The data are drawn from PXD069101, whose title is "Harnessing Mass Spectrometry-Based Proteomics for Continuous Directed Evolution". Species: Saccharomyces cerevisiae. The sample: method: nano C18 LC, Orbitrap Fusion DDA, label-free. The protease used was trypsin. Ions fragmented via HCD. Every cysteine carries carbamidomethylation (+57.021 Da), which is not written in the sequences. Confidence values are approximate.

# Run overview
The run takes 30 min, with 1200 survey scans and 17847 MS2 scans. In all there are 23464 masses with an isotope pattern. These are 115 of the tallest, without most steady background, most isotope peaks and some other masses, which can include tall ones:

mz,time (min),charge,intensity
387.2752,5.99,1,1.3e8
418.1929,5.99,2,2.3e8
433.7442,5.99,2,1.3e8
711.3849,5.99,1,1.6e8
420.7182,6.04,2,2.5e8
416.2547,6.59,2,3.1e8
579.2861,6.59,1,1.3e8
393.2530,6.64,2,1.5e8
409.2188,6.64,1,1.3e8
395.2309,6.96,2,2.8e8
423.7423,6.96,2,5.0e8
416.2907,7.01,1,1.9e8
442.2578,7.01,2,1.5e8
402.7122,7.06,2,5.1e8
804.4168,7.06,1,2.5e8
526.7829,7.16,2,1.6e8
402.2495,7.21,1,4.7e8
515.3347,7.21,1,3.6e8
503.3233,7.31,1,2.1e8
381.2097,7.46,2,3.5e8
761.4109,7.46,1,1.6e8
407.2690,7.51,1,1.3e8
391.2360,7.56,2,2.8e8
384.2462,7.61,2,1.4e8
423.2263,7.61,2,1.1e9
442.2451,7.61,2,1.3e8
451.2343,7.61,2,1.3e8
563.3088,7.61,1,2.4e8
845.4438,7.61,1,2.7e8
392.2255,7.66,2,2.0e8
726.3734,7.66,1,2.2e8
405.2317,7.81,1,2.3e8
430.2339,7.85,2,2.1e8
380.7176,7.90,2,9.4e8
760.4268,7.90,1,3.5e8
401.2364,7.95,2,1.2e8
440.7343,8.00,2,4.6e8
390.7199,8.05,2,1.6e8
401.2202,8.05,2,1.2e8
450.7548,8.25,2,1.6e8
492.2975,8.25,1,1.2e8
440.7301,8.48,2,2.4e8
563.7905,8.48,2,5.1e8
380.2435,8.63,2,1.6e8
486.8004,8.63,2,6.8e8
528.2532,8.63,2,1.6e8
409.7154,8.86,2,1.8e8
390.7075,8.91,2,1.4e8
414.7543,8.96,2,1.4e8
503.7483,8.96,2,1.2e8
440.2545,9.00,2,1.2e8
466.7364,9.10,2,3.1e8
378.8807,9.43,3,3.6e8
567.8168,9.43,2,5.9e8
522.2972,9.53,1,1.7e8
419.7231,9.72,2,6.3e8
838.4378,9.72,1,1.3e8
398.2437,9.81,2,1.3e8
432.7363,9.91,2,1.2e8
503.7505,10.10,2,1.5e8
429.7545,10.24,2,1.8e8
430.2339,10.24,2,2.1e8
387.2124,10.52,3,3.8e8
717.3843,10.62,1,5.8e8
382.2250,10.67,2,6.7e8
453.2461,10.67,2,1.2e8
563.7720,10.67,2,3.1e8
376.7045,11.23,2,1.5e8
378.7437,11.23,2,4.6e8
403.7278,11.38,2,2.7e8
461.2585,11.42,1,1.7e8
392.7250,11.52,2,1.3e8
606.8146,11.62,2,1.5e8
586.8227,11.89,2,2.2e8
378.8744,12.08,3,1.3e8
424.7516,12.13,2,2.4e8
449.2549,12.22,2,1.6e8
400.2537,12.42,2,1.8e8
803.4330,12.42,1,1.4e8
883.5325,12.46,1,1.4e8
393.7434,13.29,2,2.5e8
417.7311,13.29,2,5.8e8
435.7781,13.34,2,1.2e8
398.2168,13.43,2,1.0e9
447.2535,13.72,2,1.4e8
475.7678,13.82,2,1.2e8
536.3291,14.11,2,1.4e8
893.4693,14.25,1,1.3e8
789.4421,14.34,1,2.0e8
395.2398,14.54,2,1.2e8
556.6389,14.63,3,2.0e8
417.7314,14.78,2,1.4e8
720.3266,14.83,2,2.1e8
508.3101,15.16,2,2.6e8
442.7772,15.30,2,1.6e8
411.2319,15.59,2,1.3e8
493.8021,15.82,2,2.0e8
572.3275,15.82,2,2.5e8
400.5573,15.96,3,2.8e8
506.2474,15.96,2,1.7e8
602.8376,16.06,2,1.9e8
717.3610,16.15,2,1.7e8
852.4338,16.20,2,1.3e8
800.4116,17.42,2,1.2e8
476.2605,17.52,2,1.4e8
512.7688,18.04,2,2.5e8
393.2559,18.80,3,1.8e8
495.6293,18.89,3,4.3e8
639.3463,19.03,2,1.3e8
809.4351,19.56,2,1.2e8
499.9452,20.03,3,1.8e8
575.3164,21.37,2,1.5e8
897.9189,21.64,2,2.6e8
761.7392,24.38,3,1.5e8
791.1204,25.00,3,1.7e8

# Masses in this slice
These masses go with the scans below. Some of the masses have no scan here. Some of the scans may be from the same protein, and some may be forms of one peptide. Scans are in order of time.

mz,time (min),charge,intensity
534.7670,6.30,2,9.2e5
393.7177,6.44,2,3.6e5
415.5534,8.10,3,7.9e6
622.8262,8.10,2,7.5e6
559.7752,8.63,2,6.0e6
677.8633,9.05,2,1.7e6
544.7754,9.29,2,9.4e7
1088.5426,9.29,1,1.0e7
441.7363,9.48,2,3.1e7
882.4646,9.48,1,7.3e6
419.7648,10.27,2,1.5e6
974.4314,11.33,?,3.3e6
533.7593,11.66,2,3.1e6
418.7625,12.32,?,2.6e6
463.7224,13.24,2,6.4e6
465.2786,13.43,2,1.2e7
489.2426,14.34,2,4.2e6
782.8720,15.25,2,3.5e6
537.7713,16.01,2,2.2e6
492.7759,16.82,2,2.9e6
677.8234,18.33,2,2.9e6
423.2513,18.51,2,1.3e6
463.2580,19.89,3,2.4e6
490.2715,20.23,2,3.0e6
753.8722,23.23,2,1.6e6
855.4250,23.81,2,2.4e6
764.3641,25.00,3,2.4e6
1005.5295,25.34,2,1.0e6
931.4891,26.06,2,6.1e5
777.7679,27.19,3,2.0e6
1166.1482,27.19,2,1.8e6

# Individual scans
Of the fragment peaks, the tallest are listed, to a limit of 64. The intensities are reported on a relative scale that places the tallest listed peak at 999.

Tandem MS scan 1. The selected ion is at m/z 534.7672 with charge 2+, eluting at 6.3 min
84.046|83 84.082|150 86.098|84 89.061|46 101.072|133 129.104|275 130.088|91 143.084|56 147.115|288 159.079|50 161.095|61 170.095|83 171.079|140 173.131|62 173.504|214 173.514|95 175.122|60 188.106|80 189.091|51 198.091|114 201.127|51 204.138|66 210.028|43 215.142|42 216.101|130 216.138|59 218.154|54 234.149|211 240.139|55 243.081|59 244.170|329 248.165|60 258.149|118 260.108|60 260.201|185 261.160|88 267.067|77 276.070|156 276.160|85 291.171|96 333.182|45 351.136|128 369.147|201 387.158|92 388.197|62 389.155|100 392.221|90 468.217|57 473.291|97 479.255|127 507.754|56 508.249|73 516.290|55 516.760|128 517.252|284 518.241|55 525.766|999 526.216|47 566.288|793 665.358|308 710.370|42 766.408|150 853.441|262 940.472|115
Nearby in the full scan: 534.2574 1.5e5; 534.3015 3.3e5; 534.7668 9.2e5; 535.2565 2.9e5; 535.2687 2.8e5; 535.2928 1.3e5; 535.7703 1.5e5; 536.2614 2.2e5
Assignments: y1+ +K 147.12 | y2+ +S 234.15 | y3+ +G 291.17 | y4+ +T 392.22 | y5+ +S 479.26 | y6+ +S 566.29 | y7+ +V 665.36 | y7++ 333.18 | y8+ +T 766.41 | y9+ +S 853.44 | y10+ +S 940.47 | b2+ +QS 216.10 | y1-H2O+ 129.10 | y1-NH3+ 130.09 | y2-H2O+ 216.14 | b2-H2O+ 198.09 | b4-NH3+ 387.16 | a1+ 101.07 | a2+ 188.11 | precursor-H2O++ 525.77 | int(TG) 159.08 | int(ST-CO) 161.10 | int(ST-H2O) 171.08 | int(TV-CO) 173.13 | int(ST) 189.09 | int(TV) 201.13 | imm. Q-NH3 84.05 | imm. K-NH3 84.08
Call: QSSTVSSTGSK
Est. probability: 99%

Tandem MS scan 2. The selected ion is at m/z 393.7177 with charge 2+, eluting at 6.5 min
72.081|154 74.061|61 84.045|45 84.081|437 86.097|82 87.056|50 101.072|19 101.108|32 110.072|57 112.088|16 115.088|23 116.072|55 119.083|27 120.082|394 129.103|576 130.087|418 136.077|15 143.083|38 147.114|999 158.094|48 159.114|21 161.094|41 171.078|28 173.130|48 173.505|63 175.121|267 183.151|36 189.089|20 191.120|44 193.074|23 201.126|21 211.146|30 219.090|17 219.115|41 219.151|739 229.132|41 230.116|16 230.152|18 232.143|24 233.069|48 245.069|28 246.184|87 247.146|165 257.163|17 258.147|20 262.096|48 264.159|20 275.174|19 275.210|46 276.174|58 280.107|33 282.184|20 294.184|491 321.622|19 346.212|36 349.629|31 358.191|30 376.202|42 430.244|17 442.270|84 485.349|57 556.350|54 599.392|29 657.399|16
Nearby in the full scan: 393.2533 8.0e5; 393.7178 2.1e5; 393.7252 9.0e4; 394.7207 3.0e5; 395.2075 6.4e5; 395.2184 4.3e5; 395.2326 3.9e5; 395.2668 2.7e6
Assignments: y1+ +R 175.12 | y2+ +G 232.14 | y1-NH3+ 158.09 | a2+ 159.11 | imm. V 72.08 | imm. R-NH3 112.09
Call: SVRPDGR
Est. probability: 75%

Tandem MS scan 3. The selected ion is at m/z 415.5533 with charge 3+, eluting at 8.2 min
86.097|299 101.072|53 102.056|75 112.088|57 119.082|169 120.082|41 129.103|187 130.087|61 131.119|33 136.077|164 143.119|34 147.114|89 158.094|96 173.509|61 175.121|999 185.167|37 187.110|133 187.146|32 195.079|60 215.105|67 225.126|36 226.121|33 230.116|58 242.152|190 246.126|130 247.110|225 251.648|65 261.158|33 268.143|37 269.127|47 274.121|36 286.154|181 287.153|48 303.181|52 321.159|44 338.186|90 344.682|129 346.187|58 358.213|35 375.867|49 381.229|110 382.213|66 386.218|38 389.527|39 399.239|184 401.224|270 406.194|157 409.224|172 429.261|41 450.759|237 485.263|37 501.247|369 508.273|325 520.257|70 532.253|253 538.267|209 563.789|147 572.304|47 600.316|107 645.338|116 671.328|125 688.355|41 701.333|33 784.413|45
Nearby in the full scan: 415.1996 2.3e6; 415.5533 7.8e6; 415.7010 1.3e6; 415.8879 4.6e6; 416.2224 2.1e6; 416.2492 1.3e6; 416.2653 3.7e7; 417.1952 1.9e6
Assignments: y1+ +R 175.12 | y4++ +NGR 251.65 | y6+ +GE 688.36 | y6++ 344.68 | y7++ +L 401.22 | y8++ +V 450.76 | y9++ +D 508.27 | y10++ +Q 572.30 | b2+ +TQ 230.12 | y1-NH3+ 158.09 | y4-NH3+ 485.26 | y6-NH3+ 671.33 | y7-NH3+ 784.41 | y10-NH3++ 563.79 | imm. L/I 86.10 | imm. Q 101.07 | imm. E 102.06 | imm. R-NH3 112.09
Call: TQDVLGENGRR
Est. probability: 99%

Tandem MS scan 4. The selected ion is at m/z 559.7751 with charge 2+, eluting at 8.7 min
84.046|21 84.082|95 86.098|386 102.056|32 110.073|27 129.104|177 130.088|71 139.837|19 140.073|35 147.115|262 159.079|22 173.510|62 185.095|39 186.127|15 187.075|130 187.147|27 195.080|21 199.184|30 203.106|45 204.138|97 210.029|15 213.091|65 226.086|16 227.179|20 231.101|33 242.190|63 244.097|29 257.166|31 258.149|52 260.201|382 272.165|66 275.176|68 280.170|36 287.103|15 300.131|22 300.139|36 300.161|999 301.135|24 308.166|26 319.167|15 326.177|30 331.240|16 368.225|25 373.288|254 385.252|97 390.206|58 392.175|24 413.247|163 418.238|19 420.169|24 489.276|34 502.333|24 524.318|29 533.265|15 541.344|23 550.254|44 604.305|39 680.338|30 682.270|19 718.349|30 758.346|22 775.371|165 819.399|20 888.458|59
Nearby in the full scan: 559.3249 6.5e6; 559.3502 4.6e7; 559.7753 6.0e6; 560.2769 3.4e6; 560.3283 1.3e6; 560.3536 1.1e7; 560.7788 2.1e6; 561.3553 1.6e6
Assignments: y1+ +K 147.12 | y2+ +Q 275.18 | y3+ +D 390.21 | y4+ +V 489.28 | y5+ +D 604.31 | y6+ +N 718.35 | y7+ +G 775.37 | y8+ +L 888.46 | b2+ +ET 231.10 | y1-H2O+ 129.10 | y1-NH3+ 130.09 | y2-H2O+ 257.17 | y2-NH3+ 258.15 | y7-NH3+ 758.35 | b2-H2O+ 213.09 | b3-H2O+ 326.18 | a1+ 102.06 | a2+ 203.11 | int(TLG) 272.17 | int(GND) 287.10 | imm. E-H2O 84.05 | imm. K-NH3 84.08 | imm. L/I 86.10
Call: ETLGNDVDQK
Est. probability: 99%

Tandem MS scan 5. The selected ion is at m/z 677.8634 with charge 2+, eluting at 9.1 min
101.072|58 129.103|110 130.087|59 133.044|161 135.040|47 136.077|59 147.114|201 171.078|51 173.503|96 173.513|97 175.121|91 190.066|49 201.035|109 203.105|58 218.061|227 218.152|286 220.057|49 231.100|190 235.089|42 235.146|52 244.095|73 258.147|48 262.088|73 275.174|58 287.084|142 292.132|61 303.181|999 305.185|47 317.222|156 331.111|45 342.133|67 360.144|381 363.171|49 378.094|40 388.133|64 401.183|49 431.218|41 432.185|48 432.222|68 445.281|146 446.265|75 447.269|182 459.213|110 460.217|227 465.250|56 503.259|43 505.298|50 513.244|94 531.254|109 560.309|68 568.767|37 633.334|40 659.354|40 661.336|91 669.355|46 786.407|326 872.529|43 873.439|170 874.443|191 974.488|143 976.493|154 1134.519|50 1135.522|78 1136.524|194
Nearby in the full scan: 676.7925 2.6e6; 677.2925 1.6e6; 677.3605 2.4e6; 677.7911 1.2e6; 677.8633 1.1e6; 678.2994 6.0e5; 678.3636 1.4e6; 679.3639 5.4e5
Assignments: y1+ +K 147.11 | y2+ +A 218.15 | y3+ +S 305.19 | y9+ 872.53 | y10++ +H 505.30 | y1-H2O+ 129.10 | y1-NH3+ 130.09 | precursor-NH3++ 669.36 | imm. Q 101.07
Call: SSGNHAQAIALSAK
Est. probability: 85%

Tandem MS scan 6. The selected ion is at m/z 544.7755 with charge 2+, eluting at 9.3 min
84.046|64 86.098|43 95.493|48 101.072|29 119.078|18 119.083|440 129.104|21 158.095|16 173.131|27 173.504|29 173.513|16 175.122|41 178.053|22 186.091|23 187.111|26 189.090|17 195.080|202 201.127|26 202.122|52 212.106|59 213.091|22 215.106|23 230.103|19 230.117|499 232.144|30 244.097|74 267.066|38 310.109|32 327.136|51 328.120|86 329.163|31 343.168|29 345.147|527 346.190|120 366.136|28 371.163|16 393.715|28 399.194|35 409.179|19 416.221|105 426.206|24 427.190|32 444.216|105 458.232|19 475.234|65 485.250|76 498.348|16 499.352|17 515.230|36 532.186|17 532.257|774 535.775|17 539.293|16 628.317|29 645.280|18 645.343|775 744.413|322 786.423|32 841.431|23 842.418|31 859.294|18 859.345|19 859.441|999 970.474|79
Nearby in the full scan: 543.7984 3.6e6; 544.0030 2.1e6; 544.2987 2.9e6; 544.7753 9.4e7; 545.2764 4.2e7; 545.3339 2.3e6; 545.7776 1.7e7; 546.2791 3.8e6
Against scan 3, the neutral mass is about 156.10 Da lighter. Shared peaks include that scan's b2+ and y1+. Moved by the same mass: scan 3's y6+ to 532.26 (y5+ here).
Assignments: y1+ +R 175.12 | y2+ +G 232.14 | y3+ +N 346.19 | y4+ +E 475.23 | y5+ +G 532.26 | y6+ +L 645.34 | y7+ +V 744.41 | y8+ +D 859.44 | b2+ +TQ 230.12 | b3+ +D 345.15 | b4+ +V 444.22 | y1-NH3+ 158.10 | y3-NH3+ 329.16 | y5-NH3+ 515.23 | y6-NH3+ 628.32 | y8-H2O+ 841.43 | y8-NH3+ 842.42 | y9-NH3+ 970.47 | y9-H2O++ 485.25 | b2-H2O+ 212.11 | b2-NH3+ 213.09 | b3-H2O+ 327.14 | b3-NH3+ 328.12 | b4-H2O+ 426.21 | b4-NH3+ 427.19 | b5-H2O+ 539.29 | a2+ 202.12 | a4+ 416.22 | precursor-H2O++ 535.78 | int(DV-CO) 187.11 | int(DV) 215.11 | int(QD) 244.10 | int(QDV) 343.17 | imm. E-H2O 84.05 | imm. L/I 86.10 | imm. Q 101.07
Call: TQDVLGENGR
Est. probability: 99%

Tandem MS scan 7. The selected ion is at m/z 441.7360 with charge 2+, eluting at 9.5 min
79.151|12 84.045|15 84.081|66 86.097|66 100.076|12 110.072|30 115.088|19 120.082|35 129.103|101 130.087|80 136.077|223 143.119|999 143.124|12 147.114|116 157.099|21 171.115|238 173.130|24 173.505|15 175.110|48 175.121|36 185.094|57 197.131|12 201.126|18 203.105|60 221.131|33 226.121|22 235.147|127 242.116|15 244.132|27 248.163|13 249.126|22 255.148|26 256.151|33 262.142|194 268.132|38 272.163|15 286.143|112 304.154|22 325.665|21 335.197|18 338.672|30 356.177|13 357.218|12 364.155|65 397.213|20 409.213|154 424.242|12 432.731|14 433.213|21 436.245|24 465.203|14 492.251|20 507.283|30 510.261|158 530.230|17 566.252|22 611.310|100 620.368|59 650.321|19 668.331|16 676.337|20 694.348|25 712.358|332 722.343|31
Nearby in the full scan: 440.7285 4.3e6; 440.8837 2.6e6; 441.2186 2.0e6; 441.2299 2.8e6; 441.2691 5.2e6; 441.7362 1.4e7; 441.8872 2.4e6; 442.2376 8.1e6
Assignments: y1+ +K 147.11 | y2+ +D 262.14 | y3+ +F 409.21 | y4+ +T 510.26 | y5+ +T 611.31 | y6+ +T 712.36 | b2+ +AV 171.12 | b3+ +T 272.16 | y1-H2O+ 129.10 | y1-NH3+ 130.09 | y2-H2O+ 244.13 | y4-H2O+ 492.25 | y6-H2O+ 694.35 | y7-H2O++ 397.21 | a2+ 143.12 | precursor-H2O++ 432.73 | int(VT-CO) 173.13 | int(TT-CO) 175.11 | int(TT-H2O) 185.09 | int(VT) 201.13 | int(TT) 203.11 | int(TF-CO) 221.13 | int(TF) 249.13 | int(TTT-H2O) 286.14 | int(TTT) 304.15 | int(TFD) 364.16 | int(TTFD) 465.20 | imm. K-NH3 84.08 | imm. F 120.08
Call: AVTTTFDK
Est. probability: 99%
Probably co-isolated: YVIATSTK/2 at m/z 441.75, with y2+ 248.16 | y3+ 335.20 | y4+ 436.25 | y5+ 507.28 | y6+ 620.37

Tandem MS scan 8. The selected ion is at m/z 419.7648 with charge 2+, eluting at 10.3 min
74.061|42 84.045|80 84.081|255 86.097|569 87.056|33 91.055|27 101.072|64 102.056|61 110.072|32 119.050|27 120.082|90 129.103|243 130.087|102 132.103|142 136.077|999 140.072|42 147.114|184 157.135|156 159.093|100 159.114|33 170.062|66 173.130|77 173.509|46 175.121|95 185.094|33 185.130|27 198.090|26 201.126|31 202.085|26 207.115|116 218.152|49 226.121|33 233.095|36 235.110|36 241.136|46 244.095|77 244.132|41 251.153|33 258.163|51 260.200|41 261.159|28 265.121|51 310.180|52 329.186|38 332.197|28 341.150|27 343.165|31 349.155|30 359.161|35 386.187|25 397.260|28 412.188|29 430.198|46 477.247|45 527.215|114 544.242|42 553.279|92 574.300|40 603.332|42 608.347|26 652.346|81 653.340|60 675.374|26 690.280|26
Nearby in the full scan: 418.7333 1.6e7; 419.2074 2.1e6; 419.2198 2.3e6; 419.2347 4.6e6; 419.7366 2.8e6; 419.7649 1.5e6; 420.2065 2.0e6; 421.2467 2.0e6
Assignments: y1+ +K 147.11 | y2+ +L 260.20 | y3+ +H 397.26 | b4+ 329.19 | y1-H2O+ 129.10 | y1-NH3+ 130.09 | b3-H2O+ 198.09 | imm. K-NH3 84.08 | imm. L/I 86.10 | imm. H 110.07
Call: GSAIIHLK
Est. probability: 50%

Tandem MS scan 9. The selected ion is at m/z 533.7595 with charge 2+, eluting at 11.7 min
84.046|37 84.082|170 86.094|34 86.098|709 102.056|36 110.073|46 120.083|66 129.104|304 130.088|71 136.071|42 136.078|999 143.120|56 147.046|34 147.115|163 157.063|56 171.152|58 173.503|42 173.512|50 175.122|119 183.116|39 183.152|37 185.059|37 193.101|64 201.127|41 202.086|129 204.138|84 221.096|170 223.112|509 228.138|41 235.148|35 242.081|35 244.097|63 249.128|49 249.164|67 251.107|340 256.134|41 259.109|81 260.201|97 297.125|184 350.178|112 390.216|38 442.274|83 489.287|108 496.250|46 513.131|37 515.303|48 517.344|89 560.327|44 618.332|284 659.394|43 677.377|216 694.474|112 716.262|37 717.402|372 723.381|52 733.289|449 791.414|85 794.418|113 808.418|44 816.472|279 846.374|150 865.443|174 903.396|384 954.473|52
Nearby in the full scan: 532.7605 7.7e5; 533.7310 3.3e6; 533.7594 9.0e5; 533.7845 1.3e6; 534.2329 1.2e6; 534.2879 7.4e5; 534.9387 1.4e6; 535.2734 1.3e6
Assignments: y1+ +K 147.12 | y2+ +I 260.20 | y5+ +GSI 517.34 | y6+ +C 677.38 | y7+ +M 808.42 | y8+ +G 865.44 | b2+ +SN 202.09 | b3+ +G 259.11 | y1-H2O+ 129.10 | y1-NH3+ 130.09 | b2-NH3+ 185.06 | b3-NH3+ 242.08 | imm. K-NH3 84.08 | imm. L/I 86.10
Call: SNGMCGSIIK
Est. probability: 99%

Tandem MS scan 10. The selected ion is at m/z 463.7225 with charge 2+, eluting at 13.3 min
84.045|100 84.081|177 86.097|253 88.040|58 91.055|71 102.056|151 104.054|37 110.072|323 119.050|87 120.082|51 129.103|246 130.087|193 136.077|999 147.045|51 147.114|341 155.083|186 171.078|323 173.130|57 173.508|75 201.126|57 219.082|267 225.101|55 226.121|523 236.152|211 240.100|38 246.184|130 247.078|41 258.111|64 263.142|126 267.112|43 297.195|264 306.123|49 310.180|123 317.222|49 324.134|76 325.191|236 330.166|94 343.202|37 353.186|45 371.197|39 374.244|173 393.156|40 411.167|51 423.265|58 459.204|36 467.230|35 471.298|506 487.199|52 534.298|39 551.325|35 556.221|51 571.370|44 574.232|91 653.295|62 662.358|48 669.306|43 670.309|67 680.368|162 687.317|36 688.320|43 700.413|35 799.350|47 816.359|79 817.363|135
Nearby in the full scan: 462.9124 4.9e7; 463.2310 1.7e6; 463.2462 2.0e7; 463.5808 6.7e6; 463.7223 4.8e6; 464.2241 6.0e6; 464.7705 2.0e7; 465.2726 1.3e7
Assignments: y1+ +K 147.11 | y2+ +Y 310.18 | y3+ +L 423.27 | y4+ +Q 551.33 | y5+ +E 680.37 | b2+ +DM 247.08 | y1-H2O+ 129.10 | y1-NH3+ 130.09 | y4-NH3+ 534.30 | y5-H2O+ 662.36 | a1+ 88.04 | a2+ 219.08 | int(EQL-H2O) 353.19 | int(EQL) 371.20 | imm. E-H2O 84.05 | imm. K-NH3 84.08 | imm. L/I 86.10 | imm. E 102.06 | imm. M 104.05 | imm. Y 136.08
Call: DMEQLYK
Est. probability: 99%

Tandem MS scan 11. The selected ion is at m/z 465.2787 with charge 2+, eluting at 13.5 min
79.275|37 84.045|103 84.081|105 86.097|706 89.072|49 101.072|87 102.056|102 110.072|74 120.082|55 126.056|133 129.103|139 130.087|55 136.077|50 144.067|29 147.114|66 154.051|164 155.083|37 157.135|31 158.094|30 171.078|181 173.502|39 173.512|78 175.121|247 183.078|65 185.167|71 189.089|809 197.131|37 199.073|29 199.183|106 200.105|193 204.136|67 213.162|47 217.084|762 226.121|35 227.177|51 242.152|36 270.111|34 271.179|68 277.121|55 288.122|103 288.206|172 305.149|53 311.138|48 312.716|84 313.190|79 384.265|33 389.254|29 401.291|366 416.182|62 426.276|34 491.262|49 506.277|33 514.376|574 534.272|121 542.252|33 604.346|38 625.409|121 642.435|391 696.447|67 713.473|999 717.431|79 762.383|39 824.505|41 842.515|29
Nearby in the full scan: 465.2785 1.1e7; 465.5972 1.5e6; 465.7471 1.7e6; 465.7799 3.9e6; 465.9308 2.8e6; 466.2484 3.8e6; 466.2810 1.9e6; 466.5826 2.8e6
Assignments: y1+ +R 175.12 | y2+ +L 288.21 | y3+ +I 401.29 | y4+ +I 514.38 | y5+ +Q 642.44 | y6+ +A 713.47 | y7+ +E 842.52 | b2+ +SE 217.08 | b3+ +A 288.12 | b4+ +Q 416.18 | y1-NH3+ 158.09 | y2-NH3+ 271.18 | y3-NH3+ 384.27 | y5-NH3+ 625.41 | y6-NH3+ 696.45 | y7-H2O+ 824.51 | b2-H2O+ 199.07 | b3-H2O+ 270.11 | a2+ 189.09 | int(II-CO) 199.18 | int(AQ) 200.11 | int(II) 227.18 | int(QI) 242.15 | int(AQI) 313.19 | int(AQII) 426.28 | imm. E-H2O 84.05 | imm. L/I 86.10 | imm. Q 101.07 | imm. E 102.06
Call: SEAQIILR
Est. probability: 99%

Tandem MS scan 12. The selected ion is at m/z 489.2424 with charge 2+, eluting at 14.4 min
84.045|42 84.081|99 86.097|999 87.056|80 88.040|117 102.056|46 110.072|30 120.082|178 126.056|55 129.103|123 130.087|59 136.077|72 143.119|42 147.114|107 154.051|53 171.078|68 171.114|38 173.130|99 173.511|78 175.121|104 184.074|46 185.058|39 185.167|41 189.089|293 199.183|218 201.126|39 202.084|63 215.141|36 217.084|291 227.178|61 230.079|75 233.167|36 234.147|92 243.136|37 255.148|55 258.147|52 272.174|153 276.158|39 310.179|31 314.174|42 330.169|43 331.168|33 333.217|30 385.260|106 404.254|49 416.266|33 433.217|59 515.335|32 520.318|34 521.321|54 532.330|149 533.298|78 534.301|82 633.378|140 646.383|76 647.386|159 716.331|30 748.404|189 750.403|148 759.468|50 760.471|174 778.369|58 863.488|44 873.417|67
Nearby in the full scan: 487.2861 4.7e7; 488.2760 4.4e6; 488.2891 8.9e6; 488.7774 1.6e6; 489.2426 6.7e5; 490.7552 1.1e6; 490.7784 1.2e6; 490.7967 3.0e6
Assignments: y1+ +R 175.12 | y2+ +P 272.17 | y3+ +L 385.26 | y4+ +F 532.33 | y5+ +T 633.38 | y6+ +D 748.40 | b2+ +ND 230.08 | y2-NH3+ 255.15 | a1+ 87.06 | a2+ 202.08 | imm. L/I 86.10 | imm. D 88.04 | imm. F 120.08
Call: NDDTFLPR
Est. probability: 99%

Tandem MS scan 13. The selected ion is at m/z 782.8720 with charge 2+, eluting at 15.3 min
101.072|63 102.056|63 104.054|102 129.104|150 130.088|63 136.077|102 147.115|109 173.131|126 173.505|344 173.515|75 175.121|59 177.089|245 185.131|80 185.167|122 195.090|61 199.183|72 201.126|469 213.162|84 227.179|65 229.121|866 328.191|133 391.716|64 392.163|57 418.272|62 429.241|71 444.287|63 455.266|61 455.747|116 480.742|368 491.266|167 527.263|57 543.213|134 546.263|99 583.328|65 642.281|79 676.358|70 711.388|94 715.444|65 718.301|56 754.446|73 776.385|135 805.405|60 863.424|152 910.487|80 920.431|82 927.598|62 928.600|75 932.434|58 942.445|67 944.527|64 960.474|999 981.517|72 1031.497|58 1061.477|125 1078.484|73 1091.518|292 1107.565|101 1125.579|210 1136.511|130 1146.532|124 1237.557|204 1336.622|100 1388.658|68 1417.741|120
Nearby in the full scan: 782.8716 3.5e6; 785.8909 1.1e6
Assignments: y2+ +SA 177.09 | y6+ 676.36 | y7+ +E 805.41 | y8+ +D 920.43 | y10+ +SE 1136.51 | y11+ +T 1237.56 | y12+ +V 1336.62 | b2+ +VE 229.12 | b3+ +V 328.19 | b4+ +T 429.24 | b10+ 1146.53 | b12+ +LE 1388.66 | a2+ 201.13 | imm. E 102.06
Call: VEVTSEDEKELESA
Est. probability: 99%

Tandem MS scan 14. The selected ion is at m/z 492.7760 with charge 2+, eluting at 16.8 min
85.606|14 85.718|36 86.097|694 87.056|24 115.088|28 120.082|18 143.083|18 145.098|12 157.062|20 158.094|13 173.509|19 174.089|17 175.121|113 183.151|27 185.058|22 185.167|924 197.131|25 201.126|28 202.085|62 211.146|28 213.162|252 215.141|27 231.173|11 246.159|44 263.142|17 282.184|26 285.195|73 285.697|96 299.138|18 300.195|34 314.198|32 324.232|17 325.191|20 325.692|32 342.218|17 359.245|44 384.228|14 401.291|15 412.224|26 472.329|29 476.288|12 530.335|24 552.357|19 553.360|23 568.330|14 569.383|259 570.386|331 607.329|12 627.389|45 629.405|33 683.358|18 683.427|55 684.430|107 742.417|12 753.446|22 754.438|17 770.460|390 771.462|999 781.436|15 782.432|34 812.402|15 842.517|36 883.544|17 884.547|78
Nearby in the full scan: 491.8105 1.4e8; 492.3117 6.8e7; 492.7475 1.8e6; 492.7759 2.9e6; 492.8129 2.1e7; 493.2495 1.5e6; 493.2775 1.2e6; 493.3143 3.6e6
Assignments: y1+ +R 175.12 | y3+ +LL 401.29 | y4+ +E 530.34 | y5+ +P 627.39 | y5++ 314.20 | y6+ +D 742.42 | y1-NH3+ 158.09 | a2+ 215.14 | imm. L/I 86.10
Call: EIDPELLR
Est. probability: 80%

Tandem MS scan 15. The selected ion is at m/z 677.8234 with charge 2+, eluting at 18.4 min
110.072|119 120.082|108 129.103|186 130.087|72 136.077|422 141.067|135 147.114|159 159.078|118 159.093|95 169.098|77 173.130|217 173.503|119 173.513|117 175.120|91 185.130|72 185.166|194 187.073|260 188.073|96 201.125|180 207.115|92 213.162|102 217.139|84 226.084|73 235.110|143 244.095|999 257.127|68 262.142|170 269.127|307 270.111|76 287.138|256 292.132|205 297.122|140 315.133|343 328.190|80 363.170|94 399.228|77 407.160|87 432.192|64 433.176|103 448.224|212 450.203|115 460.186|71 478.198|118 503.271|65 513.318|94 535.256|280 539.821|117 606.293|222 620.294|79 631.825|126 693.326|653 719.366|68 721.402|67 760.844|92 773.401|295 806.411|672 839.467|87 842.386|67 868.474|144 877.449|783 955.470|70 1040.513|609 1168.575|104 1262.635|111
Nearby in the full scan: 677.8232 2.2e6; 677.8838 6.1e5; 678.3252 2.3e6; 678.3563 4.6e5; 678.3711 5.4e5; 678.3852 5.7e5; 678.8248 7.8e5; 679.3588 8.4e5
Assignments: y1+ +K 147.11 | y2+ +D 262.14 | y3+ +W 448.22 | y4+ +S 535.26 | y5+ +A 606.29 | y6+ +S 693.33 | y7+ +L 806.41 | y8+ +A 877.45 | y9+ +Y 1040.51 | y11+ +GA 1168.58 | b2+ +AD 187.07 | b3+ +G 244.10 | b4+ +A 315.13 | b5+ +Y 478.20 | y1-H2O+ 129.10 | y1-NH3+ 130.09 | b3-H2O+ 226.08 | b4-H2O+ 297.12 | b5-H2O+ 460.19 | a2+ 159.08 | a4+ 287.14 | a5+ 450.20 | int(LS-CO) 173.13 | int(AL) 185.13 | int(LS) 201.13 | int(AY-CO) 207.12 | int(AY) 235.11 | int(GAY) 292.13 | int(GAYA) 363.17 | int(DGAY) 407.16 | int(SASW) 432.19 | imm. Y 136.08 | imm. W 159.09
Call: ADGAYALSASWDK
Est. probability: 99%

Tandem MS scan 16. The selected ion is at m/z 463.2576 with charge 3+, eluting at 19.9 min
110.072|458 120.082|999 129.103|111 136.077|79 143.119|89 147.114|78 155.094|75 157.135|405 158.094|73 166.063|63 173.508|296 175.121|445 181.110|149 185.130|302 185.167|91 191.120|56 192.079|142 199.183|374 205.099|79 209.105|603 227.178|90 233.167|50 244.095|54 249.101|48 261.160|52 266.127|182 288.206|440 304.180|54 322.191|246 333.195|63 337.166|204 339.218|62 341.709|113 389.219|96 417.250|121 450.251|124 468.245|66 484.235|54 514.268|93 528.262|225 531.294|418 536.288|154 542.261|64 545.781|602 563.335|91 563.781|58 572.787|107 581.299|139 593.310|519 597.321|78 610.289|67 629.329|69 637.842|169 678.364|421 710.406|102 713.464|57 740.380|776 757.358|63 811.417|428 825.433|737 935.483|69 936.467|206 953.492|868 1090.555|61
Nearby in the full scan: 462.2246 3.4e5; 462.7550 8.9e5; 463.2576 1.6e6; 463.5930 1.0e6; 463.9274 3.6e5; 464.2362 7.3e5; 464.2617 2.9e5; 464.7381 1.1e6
Assignments: y1+ +R 175.12 | y2+ +L 288.21 | y3+ +E 417.25 | y4+ +N 531.29 | y5+ +F 678.36 | y6+ +F 825.43 | y7+ +Q 953.49 | y8+ +H 1090.56 | y8++ 545.78 | y9++ +A 581.30 | y10++ +L 637.84 | b2+ +IL 227.18 | b5+ +AHQ 563.34 | b6+ +F 710.41 | y1-NH3+ 158.09 | y4-NH3+ 514.27 | y7-H2O+ 935.48 | y7-NH3+ 936.47 | y7-H2O++ 468.25 | y9-NH3++ 572.79 | y10-NH3++ 629.33 | a2+ 199.18 | int(LA-CO) 157.14 | int(AH-CO) 181.11 | int(LA) 185.13 | int(AH) 209.11 | int(NE) 244.10 | int(HQ) 266.13 | int(LAH) 322.19 | int(AHQ) 337.17 | int(LAHQ) 450.25 | int(AHQF) 484.24 | imm. H 110.07 | imm. F 120.08
Call: ILAHQFFNELR
Est. probability: 99%

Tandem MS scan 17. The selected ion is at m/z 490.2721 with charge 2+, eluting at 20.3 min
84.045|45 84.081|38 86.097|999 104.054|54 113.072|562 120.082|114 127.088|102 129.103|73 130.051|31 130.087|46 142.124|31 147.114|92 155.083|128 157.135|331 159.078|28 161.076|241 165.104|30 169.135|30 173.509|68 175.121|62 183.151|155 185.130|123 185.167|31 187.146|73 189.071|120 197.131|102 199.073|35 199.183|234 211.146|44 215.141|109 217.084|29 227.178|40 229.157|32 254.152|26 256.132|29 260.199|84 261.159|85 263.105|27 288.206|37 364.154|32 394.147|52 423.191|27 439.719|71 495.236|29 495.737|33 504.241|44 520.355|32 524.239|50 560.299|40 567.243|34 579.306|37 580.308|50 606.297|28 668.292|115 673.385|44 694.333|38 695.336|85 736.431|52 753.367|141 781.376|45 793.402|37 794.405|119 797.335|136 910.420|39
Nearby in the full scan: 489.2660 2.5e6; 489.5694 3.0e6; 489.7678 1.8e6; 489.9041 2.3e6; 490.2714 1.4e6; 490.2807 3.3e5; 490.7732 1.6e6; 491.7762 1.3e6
Assignments: y1+ +K 147.11 | y2+ +N 261.16 | y5+ +DMV 606.30 | y6+ +F 753.37 | b2+ +LL 227.18 | y1-H2O+ 129.10 | y1-NH3+ 130.09 | a2+ 199.18 | int(FDM) 394.15 | imm. K-NH3 84.08 | imm. L/I 86.10 | imm. M 104.05 | imm. F 120.08
Call: LLFDMVNK
Est. probability: 85%
Also possible: LIFDMVNK (10%)

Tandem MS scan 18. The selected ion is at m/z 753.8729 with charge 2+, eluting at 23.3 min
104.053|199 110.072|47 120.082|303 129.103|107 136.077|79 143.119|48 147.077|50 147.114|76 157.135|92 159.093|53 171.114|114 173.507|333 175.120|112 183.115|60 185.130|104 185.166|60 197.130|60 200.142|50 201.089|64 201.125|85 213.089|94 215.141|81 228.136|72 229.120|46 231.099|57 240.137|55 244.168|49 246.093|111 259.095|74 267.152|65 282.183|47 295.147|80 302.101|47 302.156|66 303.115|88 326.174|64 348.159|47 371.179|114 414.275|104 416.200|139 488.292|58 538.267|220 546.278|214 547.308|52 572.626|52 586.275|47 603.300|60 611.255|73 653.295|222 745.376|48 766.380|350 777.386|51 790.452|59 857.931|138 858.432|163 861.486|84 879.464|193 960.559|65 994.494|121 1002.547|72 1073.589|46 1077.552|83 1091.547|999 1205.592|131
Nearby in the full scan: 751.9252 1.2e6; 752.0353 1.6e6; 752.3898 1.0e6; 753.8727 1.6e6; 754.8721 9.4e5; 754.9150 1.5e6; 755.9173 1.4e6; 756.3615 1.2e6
Assignments: y1+ +R 175.12 | y4+ +AYE 538.27 | y5+ +D 653.30 | y6+ +L 766.38 | y7+ +I 879.46 | y8+ +D 994.49 | y9+ +P 1091.55 | y9++ 546.28 | y10+ +N 1205.59 | y10++ 603.30 | b2+ +LG 171.11 | b3+ +M 302.16 | b4+ +N 416.20 | b6-NH3+ 611.26 | a2+ 143.12 | int(DI-CO) 201.13 | int(PD) 213.09 | int(DI) 229.12 | int(MN) 246.09 | int(GMN) 303.12 | int(PDI) 326.17 | imm. M 104.05 | imm. Y 136.08
Call: LGMNPDILDAYER
Est. probability: 99%

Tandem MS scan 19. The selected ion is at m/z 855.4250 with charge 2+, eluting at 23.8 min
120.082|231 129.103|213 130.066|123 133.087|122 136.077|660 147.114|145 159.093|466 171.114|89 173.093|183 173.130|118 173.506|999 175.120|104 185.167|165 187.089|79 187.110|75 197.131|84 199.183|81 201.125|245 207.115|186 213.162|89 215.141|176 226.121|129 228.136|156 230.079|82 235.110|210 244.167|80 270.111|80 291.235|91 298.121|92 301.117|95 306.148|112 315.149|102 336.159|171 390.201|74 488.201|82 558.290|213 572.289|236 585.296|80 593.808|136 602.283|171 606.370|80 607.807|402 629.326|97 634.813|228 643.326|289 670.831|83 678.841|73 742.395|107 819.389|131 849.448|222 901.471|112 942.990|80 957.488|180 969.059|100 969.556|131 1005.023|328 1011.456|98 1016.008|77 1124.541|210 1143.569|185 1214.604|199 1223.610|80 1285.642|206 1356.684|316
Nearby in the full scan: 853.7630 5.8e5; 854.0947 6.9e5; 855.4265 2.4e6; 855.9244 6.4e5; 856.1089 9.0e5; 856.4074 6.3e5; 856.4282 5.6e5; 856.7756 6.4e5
Assignments: b5+ 572.29 | b7+ +GL 742.40 | b9+ +TN 957.49 | b10+ +W 1143.57 | b11+ +A 1214.60 | b11++ 607.81 | b12+ +A 1285.64 | b12++ 643.33 | b13+ +A 1356.68 | b13++ 678.84 | y2-H2O+ 173.09 | y3-H2O+ 336.16 | b12-NH3++ 634.81 | int(AAY) 306.15 | imm. Y 136.08 | imm. W 159.09
Call: YGITHGLTNWAAAYAT
Est. probability: 85%

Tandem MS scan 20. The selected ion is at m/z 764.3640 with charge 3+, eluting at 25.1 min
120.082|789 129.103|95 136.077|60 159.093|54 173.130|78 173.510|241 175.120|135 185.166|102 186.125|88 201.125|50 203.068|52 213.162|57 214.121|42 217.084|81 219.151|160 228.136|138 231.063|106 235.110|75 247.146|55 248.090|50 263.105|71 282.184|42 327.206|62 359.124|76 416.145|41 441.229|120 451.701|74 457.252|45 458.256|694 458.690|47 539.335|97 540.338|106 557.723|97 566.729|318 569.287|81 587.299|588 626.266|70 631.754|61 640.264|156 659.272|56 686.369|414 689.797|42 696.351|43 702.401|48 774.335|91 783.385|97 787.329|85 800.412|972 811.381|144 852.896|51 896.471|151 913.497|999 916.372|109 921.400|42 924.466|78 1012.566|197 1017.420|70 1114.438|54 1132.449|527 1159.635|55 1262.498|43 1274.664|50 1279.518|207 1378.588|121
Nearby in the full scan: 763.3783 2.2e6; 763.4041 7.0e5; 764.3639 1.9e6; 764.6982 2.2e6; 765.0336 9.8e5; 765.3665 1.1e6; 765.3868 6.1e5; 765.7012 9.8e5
Assignments: y1+ +R 175.12 | y3+ +PW 458.26 | y4+ +E 587.30 | y5+ +V 686.37 | y6+ +N 800.41 | y7+ +L 913.50 | y7++ 457.25 | y8+ +V 1012.57 | y9+ +F 1159.64 | y10+ +D 1274.66 | b2+ +DD 231.06 | b3+ +Q 359.12 | b4+ +G 416.15 | b6+ +KD 659.27 | b7+ +Q 787.33 | b8+ +E 916.37 | b8++ 458.69 | b9+ +T 1017.42 | b10+ +D 1132.45 | b10++ 566.73 | b11+ +F 1279.52 | b11++ 640.26 | b12+ +V 1378.59 | b12++ 689.80 | b15++ +LNV 852.90 | y3-NH3+ 441.23 | y4-H2O+ 569.29 | y6-NH3+ 783.39 | y7-NH3+ 896.47 | b10-H2O+ 1114.44 | b10-H2O++ 557.72 | b11-NH3+ 1262.50 | b11-NH3++ 631.75 | a2+ 203.07 | int(VL-CO) 185.17 | int(GK) 186.13 | int(VL) 213.16 | int(NV) 214.12 | int(TD) 217.08 | int(FV-CO) 219.15 | int(LN) 228.14 | int(DF-CO) 235.11 | int(FV) 247.15 | int(DF) 263.11 | int(VLN) 327.21 | imm. F 120.08 | imm. W 159.09
Call: DDQGKDQETDFVLNVEPWR
Est. probability: 99%

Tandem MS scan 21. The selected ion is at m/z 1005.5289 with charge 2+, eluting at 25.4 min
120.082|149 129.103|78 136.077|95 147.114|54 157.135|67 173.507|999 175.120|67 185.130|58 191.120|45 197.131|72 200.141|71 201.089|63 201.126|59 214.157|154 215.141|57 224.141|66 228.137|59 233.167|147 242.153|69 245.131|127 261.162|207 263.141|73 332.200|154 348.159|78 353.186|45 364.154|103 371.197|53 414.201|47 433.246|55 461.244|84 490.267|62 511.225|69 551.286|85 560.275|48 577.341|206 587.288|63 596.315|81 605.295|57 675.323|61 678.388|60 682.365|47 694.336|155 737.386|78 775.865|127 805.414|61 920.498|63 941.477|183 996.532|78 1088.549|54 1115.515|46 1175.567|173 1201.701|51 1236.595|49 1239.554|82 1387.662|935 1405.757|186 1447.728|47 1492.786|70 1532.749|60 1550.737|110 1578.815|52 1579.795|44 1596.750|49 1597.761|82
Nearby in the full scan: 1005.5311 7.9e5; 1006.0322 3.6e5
Assignments: y1+ +K 147.11 | y5+ 577.34 | y6+ +T 678.39 | y8+ +NQ 920.50 | y12+ 1405.76 | y13+ +S 1492.79 | y16++ +IEF 941.48 | b2+ +QI 242.15 | b3+ +E 371.20 | b5+ +FS 605.30 | y1-H2O+ 129.10 | b2-H2O+ 224.14 | b3-H2O+ 353.19 | b5-H2O+ 587.29 | a2+ 214.16 | precursor-H2O++ 996.53 | int(EFS) 364.15 | imm. F 120.08 | imm. Y 136.08
Call: QIEFSPFLQNQTPGIYK
Est. probability: 99%

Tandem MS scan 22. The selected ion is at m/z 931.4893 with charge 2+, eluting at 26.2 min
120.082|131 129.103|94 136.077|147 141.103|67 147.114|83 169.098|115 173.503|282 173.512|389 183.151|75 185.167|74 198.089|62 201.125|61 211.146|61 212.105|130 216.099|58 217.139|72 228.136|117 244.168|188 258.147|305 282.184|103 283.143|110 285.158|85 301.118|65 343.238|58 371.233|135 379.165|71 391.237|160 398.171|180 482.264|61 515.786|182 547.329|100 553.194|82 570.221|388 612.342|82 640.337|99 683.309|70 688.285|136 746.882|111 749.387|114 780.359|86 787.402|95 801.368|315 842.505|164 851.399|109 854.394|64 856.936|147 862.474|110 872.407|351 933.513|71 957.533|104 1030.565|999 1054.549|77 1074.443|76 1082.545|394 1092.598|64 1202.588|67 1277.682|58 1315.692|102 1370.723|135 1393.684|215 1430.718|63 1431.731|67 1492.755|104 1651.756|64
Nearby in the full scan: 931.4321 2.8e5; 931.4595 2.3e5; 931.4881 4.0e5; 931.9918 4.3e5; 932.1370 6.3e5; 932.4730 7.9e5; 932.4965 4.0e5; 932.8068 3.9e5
Assignments: y1+ +K 147.11 | y8+ 842.51 | y9+ +D 957.53 | y13+ 1370.72 | b2+ +QS 216.10 | b3+ +Y 379.17 | y1-H2O+ 129.10 | b2-H2O+ 198.09 | imm. Y 136.08
Call: QSYIGENIDPLVELSGK
Est. probability: 70%

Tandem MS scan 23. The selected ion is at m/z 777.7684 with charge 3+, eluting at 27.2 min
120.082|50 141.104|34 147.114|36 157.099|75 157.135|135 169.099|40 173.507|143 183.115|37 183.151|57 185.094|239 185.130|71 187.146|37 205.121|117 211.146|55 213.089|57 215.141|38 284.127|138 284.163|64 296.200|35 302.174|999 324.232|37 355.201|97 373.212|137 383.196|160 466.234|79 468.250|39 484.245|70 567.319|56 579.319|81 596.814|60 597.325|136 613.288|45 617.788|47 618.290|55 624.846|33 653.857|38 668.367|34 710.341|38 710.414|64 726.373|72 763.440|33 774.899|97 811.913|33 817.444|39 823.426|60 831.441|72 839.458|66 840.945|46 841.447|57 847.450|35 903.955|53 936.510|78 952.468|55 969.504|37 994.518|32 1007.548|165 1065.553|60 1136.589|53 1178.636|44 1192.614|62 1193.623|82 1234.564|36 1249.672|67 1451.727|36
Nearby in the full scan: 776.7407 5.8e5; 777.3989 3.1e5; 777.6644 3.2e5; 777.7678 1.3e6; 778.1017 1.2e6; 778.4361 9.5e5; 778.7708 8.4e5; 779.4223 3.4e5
Assignments: y2+ +SV 205.12 | y3+ +P 302.17 | y4+ +A 373.21 | b2+ +AL 185.13 | b5+ +PDA 468.25 | b6+ +V 567.32 | b7+ +T 668.37 | y3-H2O+ 284.16 | y4-H2O+ 355.20 | y9-H2O+ 936.51 | y10-H2O+ 1065.55 | y11-H2O++ 597.33 | b8-H2O+ 763.44 | a2+ 157.14 | int(AP-CO) 141.10 | int(PS-CO) 157.10 | int(AP) 169.10 | int(LP-CO) 183.15 | int(PS) 185.09 | int(TI-CO) 187.15 | int(LP) 211.15 | int(PD) 213.09 | int(TI) 215.14 | int(PDA) 284.13 | int(PIL) 324.23 | int(PDAV) 383.20 | int(EPKE) 484.25 | int(PKEEE) 613.29 | int(PKEEEP) 710.34
Call: ALPDAVTIIEPKEEEPILAPSV
Est. probability: 90%

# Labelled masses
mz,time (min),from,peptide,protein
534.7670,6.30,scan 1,QSSTVSSTGSK,SRV2
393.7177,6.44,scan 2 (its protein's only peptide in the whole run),SVRPDGR (uncertain),"NAT3, if the peptide is right (rests on one peptide)"
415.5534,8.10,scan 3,TQDVLGENGRR,RPS3
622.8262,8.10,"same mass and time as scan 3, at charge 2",TQDVLGENGRR,RPS3
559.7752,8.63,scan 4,ETLGNDVDQK,ALA1
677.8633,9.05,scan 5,SSGNHAQAIALSAK,SRY1
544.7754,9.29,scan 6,TQDVLGENGR,RPS3
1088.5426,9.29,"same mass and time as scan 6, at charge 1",TQDVLGENGR,RPS3
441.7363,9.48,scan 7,AVTTTFDK,LEU1
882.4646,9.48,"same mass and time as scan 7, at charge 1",AVTTTFDK,LEU1
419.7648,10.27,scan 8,GSAIIHLK (uncertain),"TMA108, if the peptide is right"
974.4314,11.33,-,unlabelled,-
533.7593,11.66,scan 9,SNGMCGSIIK,GUS1
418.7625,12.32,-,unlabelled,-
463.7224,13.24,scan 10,DMEQLYK,YDL124W
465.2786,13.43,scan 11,SEAQIILR,YDL124W
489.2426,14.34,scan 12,NDDTFLPR,MCK1
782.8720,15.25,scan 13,VEVTSEDEKELESA,LEU1
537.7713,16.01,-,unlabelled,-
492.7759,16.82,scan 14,EIDPELLR (uncertain),"RPL5, if the peptide is right"
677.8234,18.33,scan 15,ADGAYALSASWDK,ASC1
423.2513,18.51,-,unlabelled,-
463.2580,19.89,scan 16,ILAHQFFNELR,MCK1
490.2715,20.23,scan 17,LLFDMVNK,END3 (or a close relative)
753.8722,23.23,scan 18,LGMNPDILDAYER,LEU1
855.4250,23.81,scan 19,YGITHGLTNWAAAYAT,RPL5
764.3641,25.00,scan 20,DDQGKDQETDFVLNVEPWR,LEU1
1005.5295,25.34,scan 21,QIEFSPFLQNQTPGIYK,YDL124W
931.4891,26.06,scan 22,QSYIGENIDPLVELSGK (uncertain),"SRV2, if the peptide is right"
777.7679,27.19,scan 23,ALPDAVTIIEPKEEEPILAPSV,RPS3
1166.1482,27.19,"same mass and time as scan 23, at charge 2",ALPDAVTIIEPKEEEPILAPSV,RPS3

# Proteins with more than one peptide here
- Scans 3, 6 and 23: 3 peptides of Small ribosomal subunit protein uS3 (RPS3, P05750). These scans cover residues 55-65 and 201-222 of its 240 residues.
- Scans 7, 13, 18 and 20: 4 peptides of 3-isopropylmalate dehydratase (LEU1, P07264). These scans cover residues 425-437, 491-504, 595-613 and 767-774 of its 779 residues.
- Scans 10, 11 and 21: 3 peptides of NADPH-dependent alpha-keto amide reductase (YDL124W, Q07551). These scans cover residues 141-147, 179-195 and 239-246 of its 312 residues.
- Scans 12 and 16: 2 peptides of Protein kinase MCK1 (MCK1, P21965). These scans cover residues 321-339 of its 375 residues.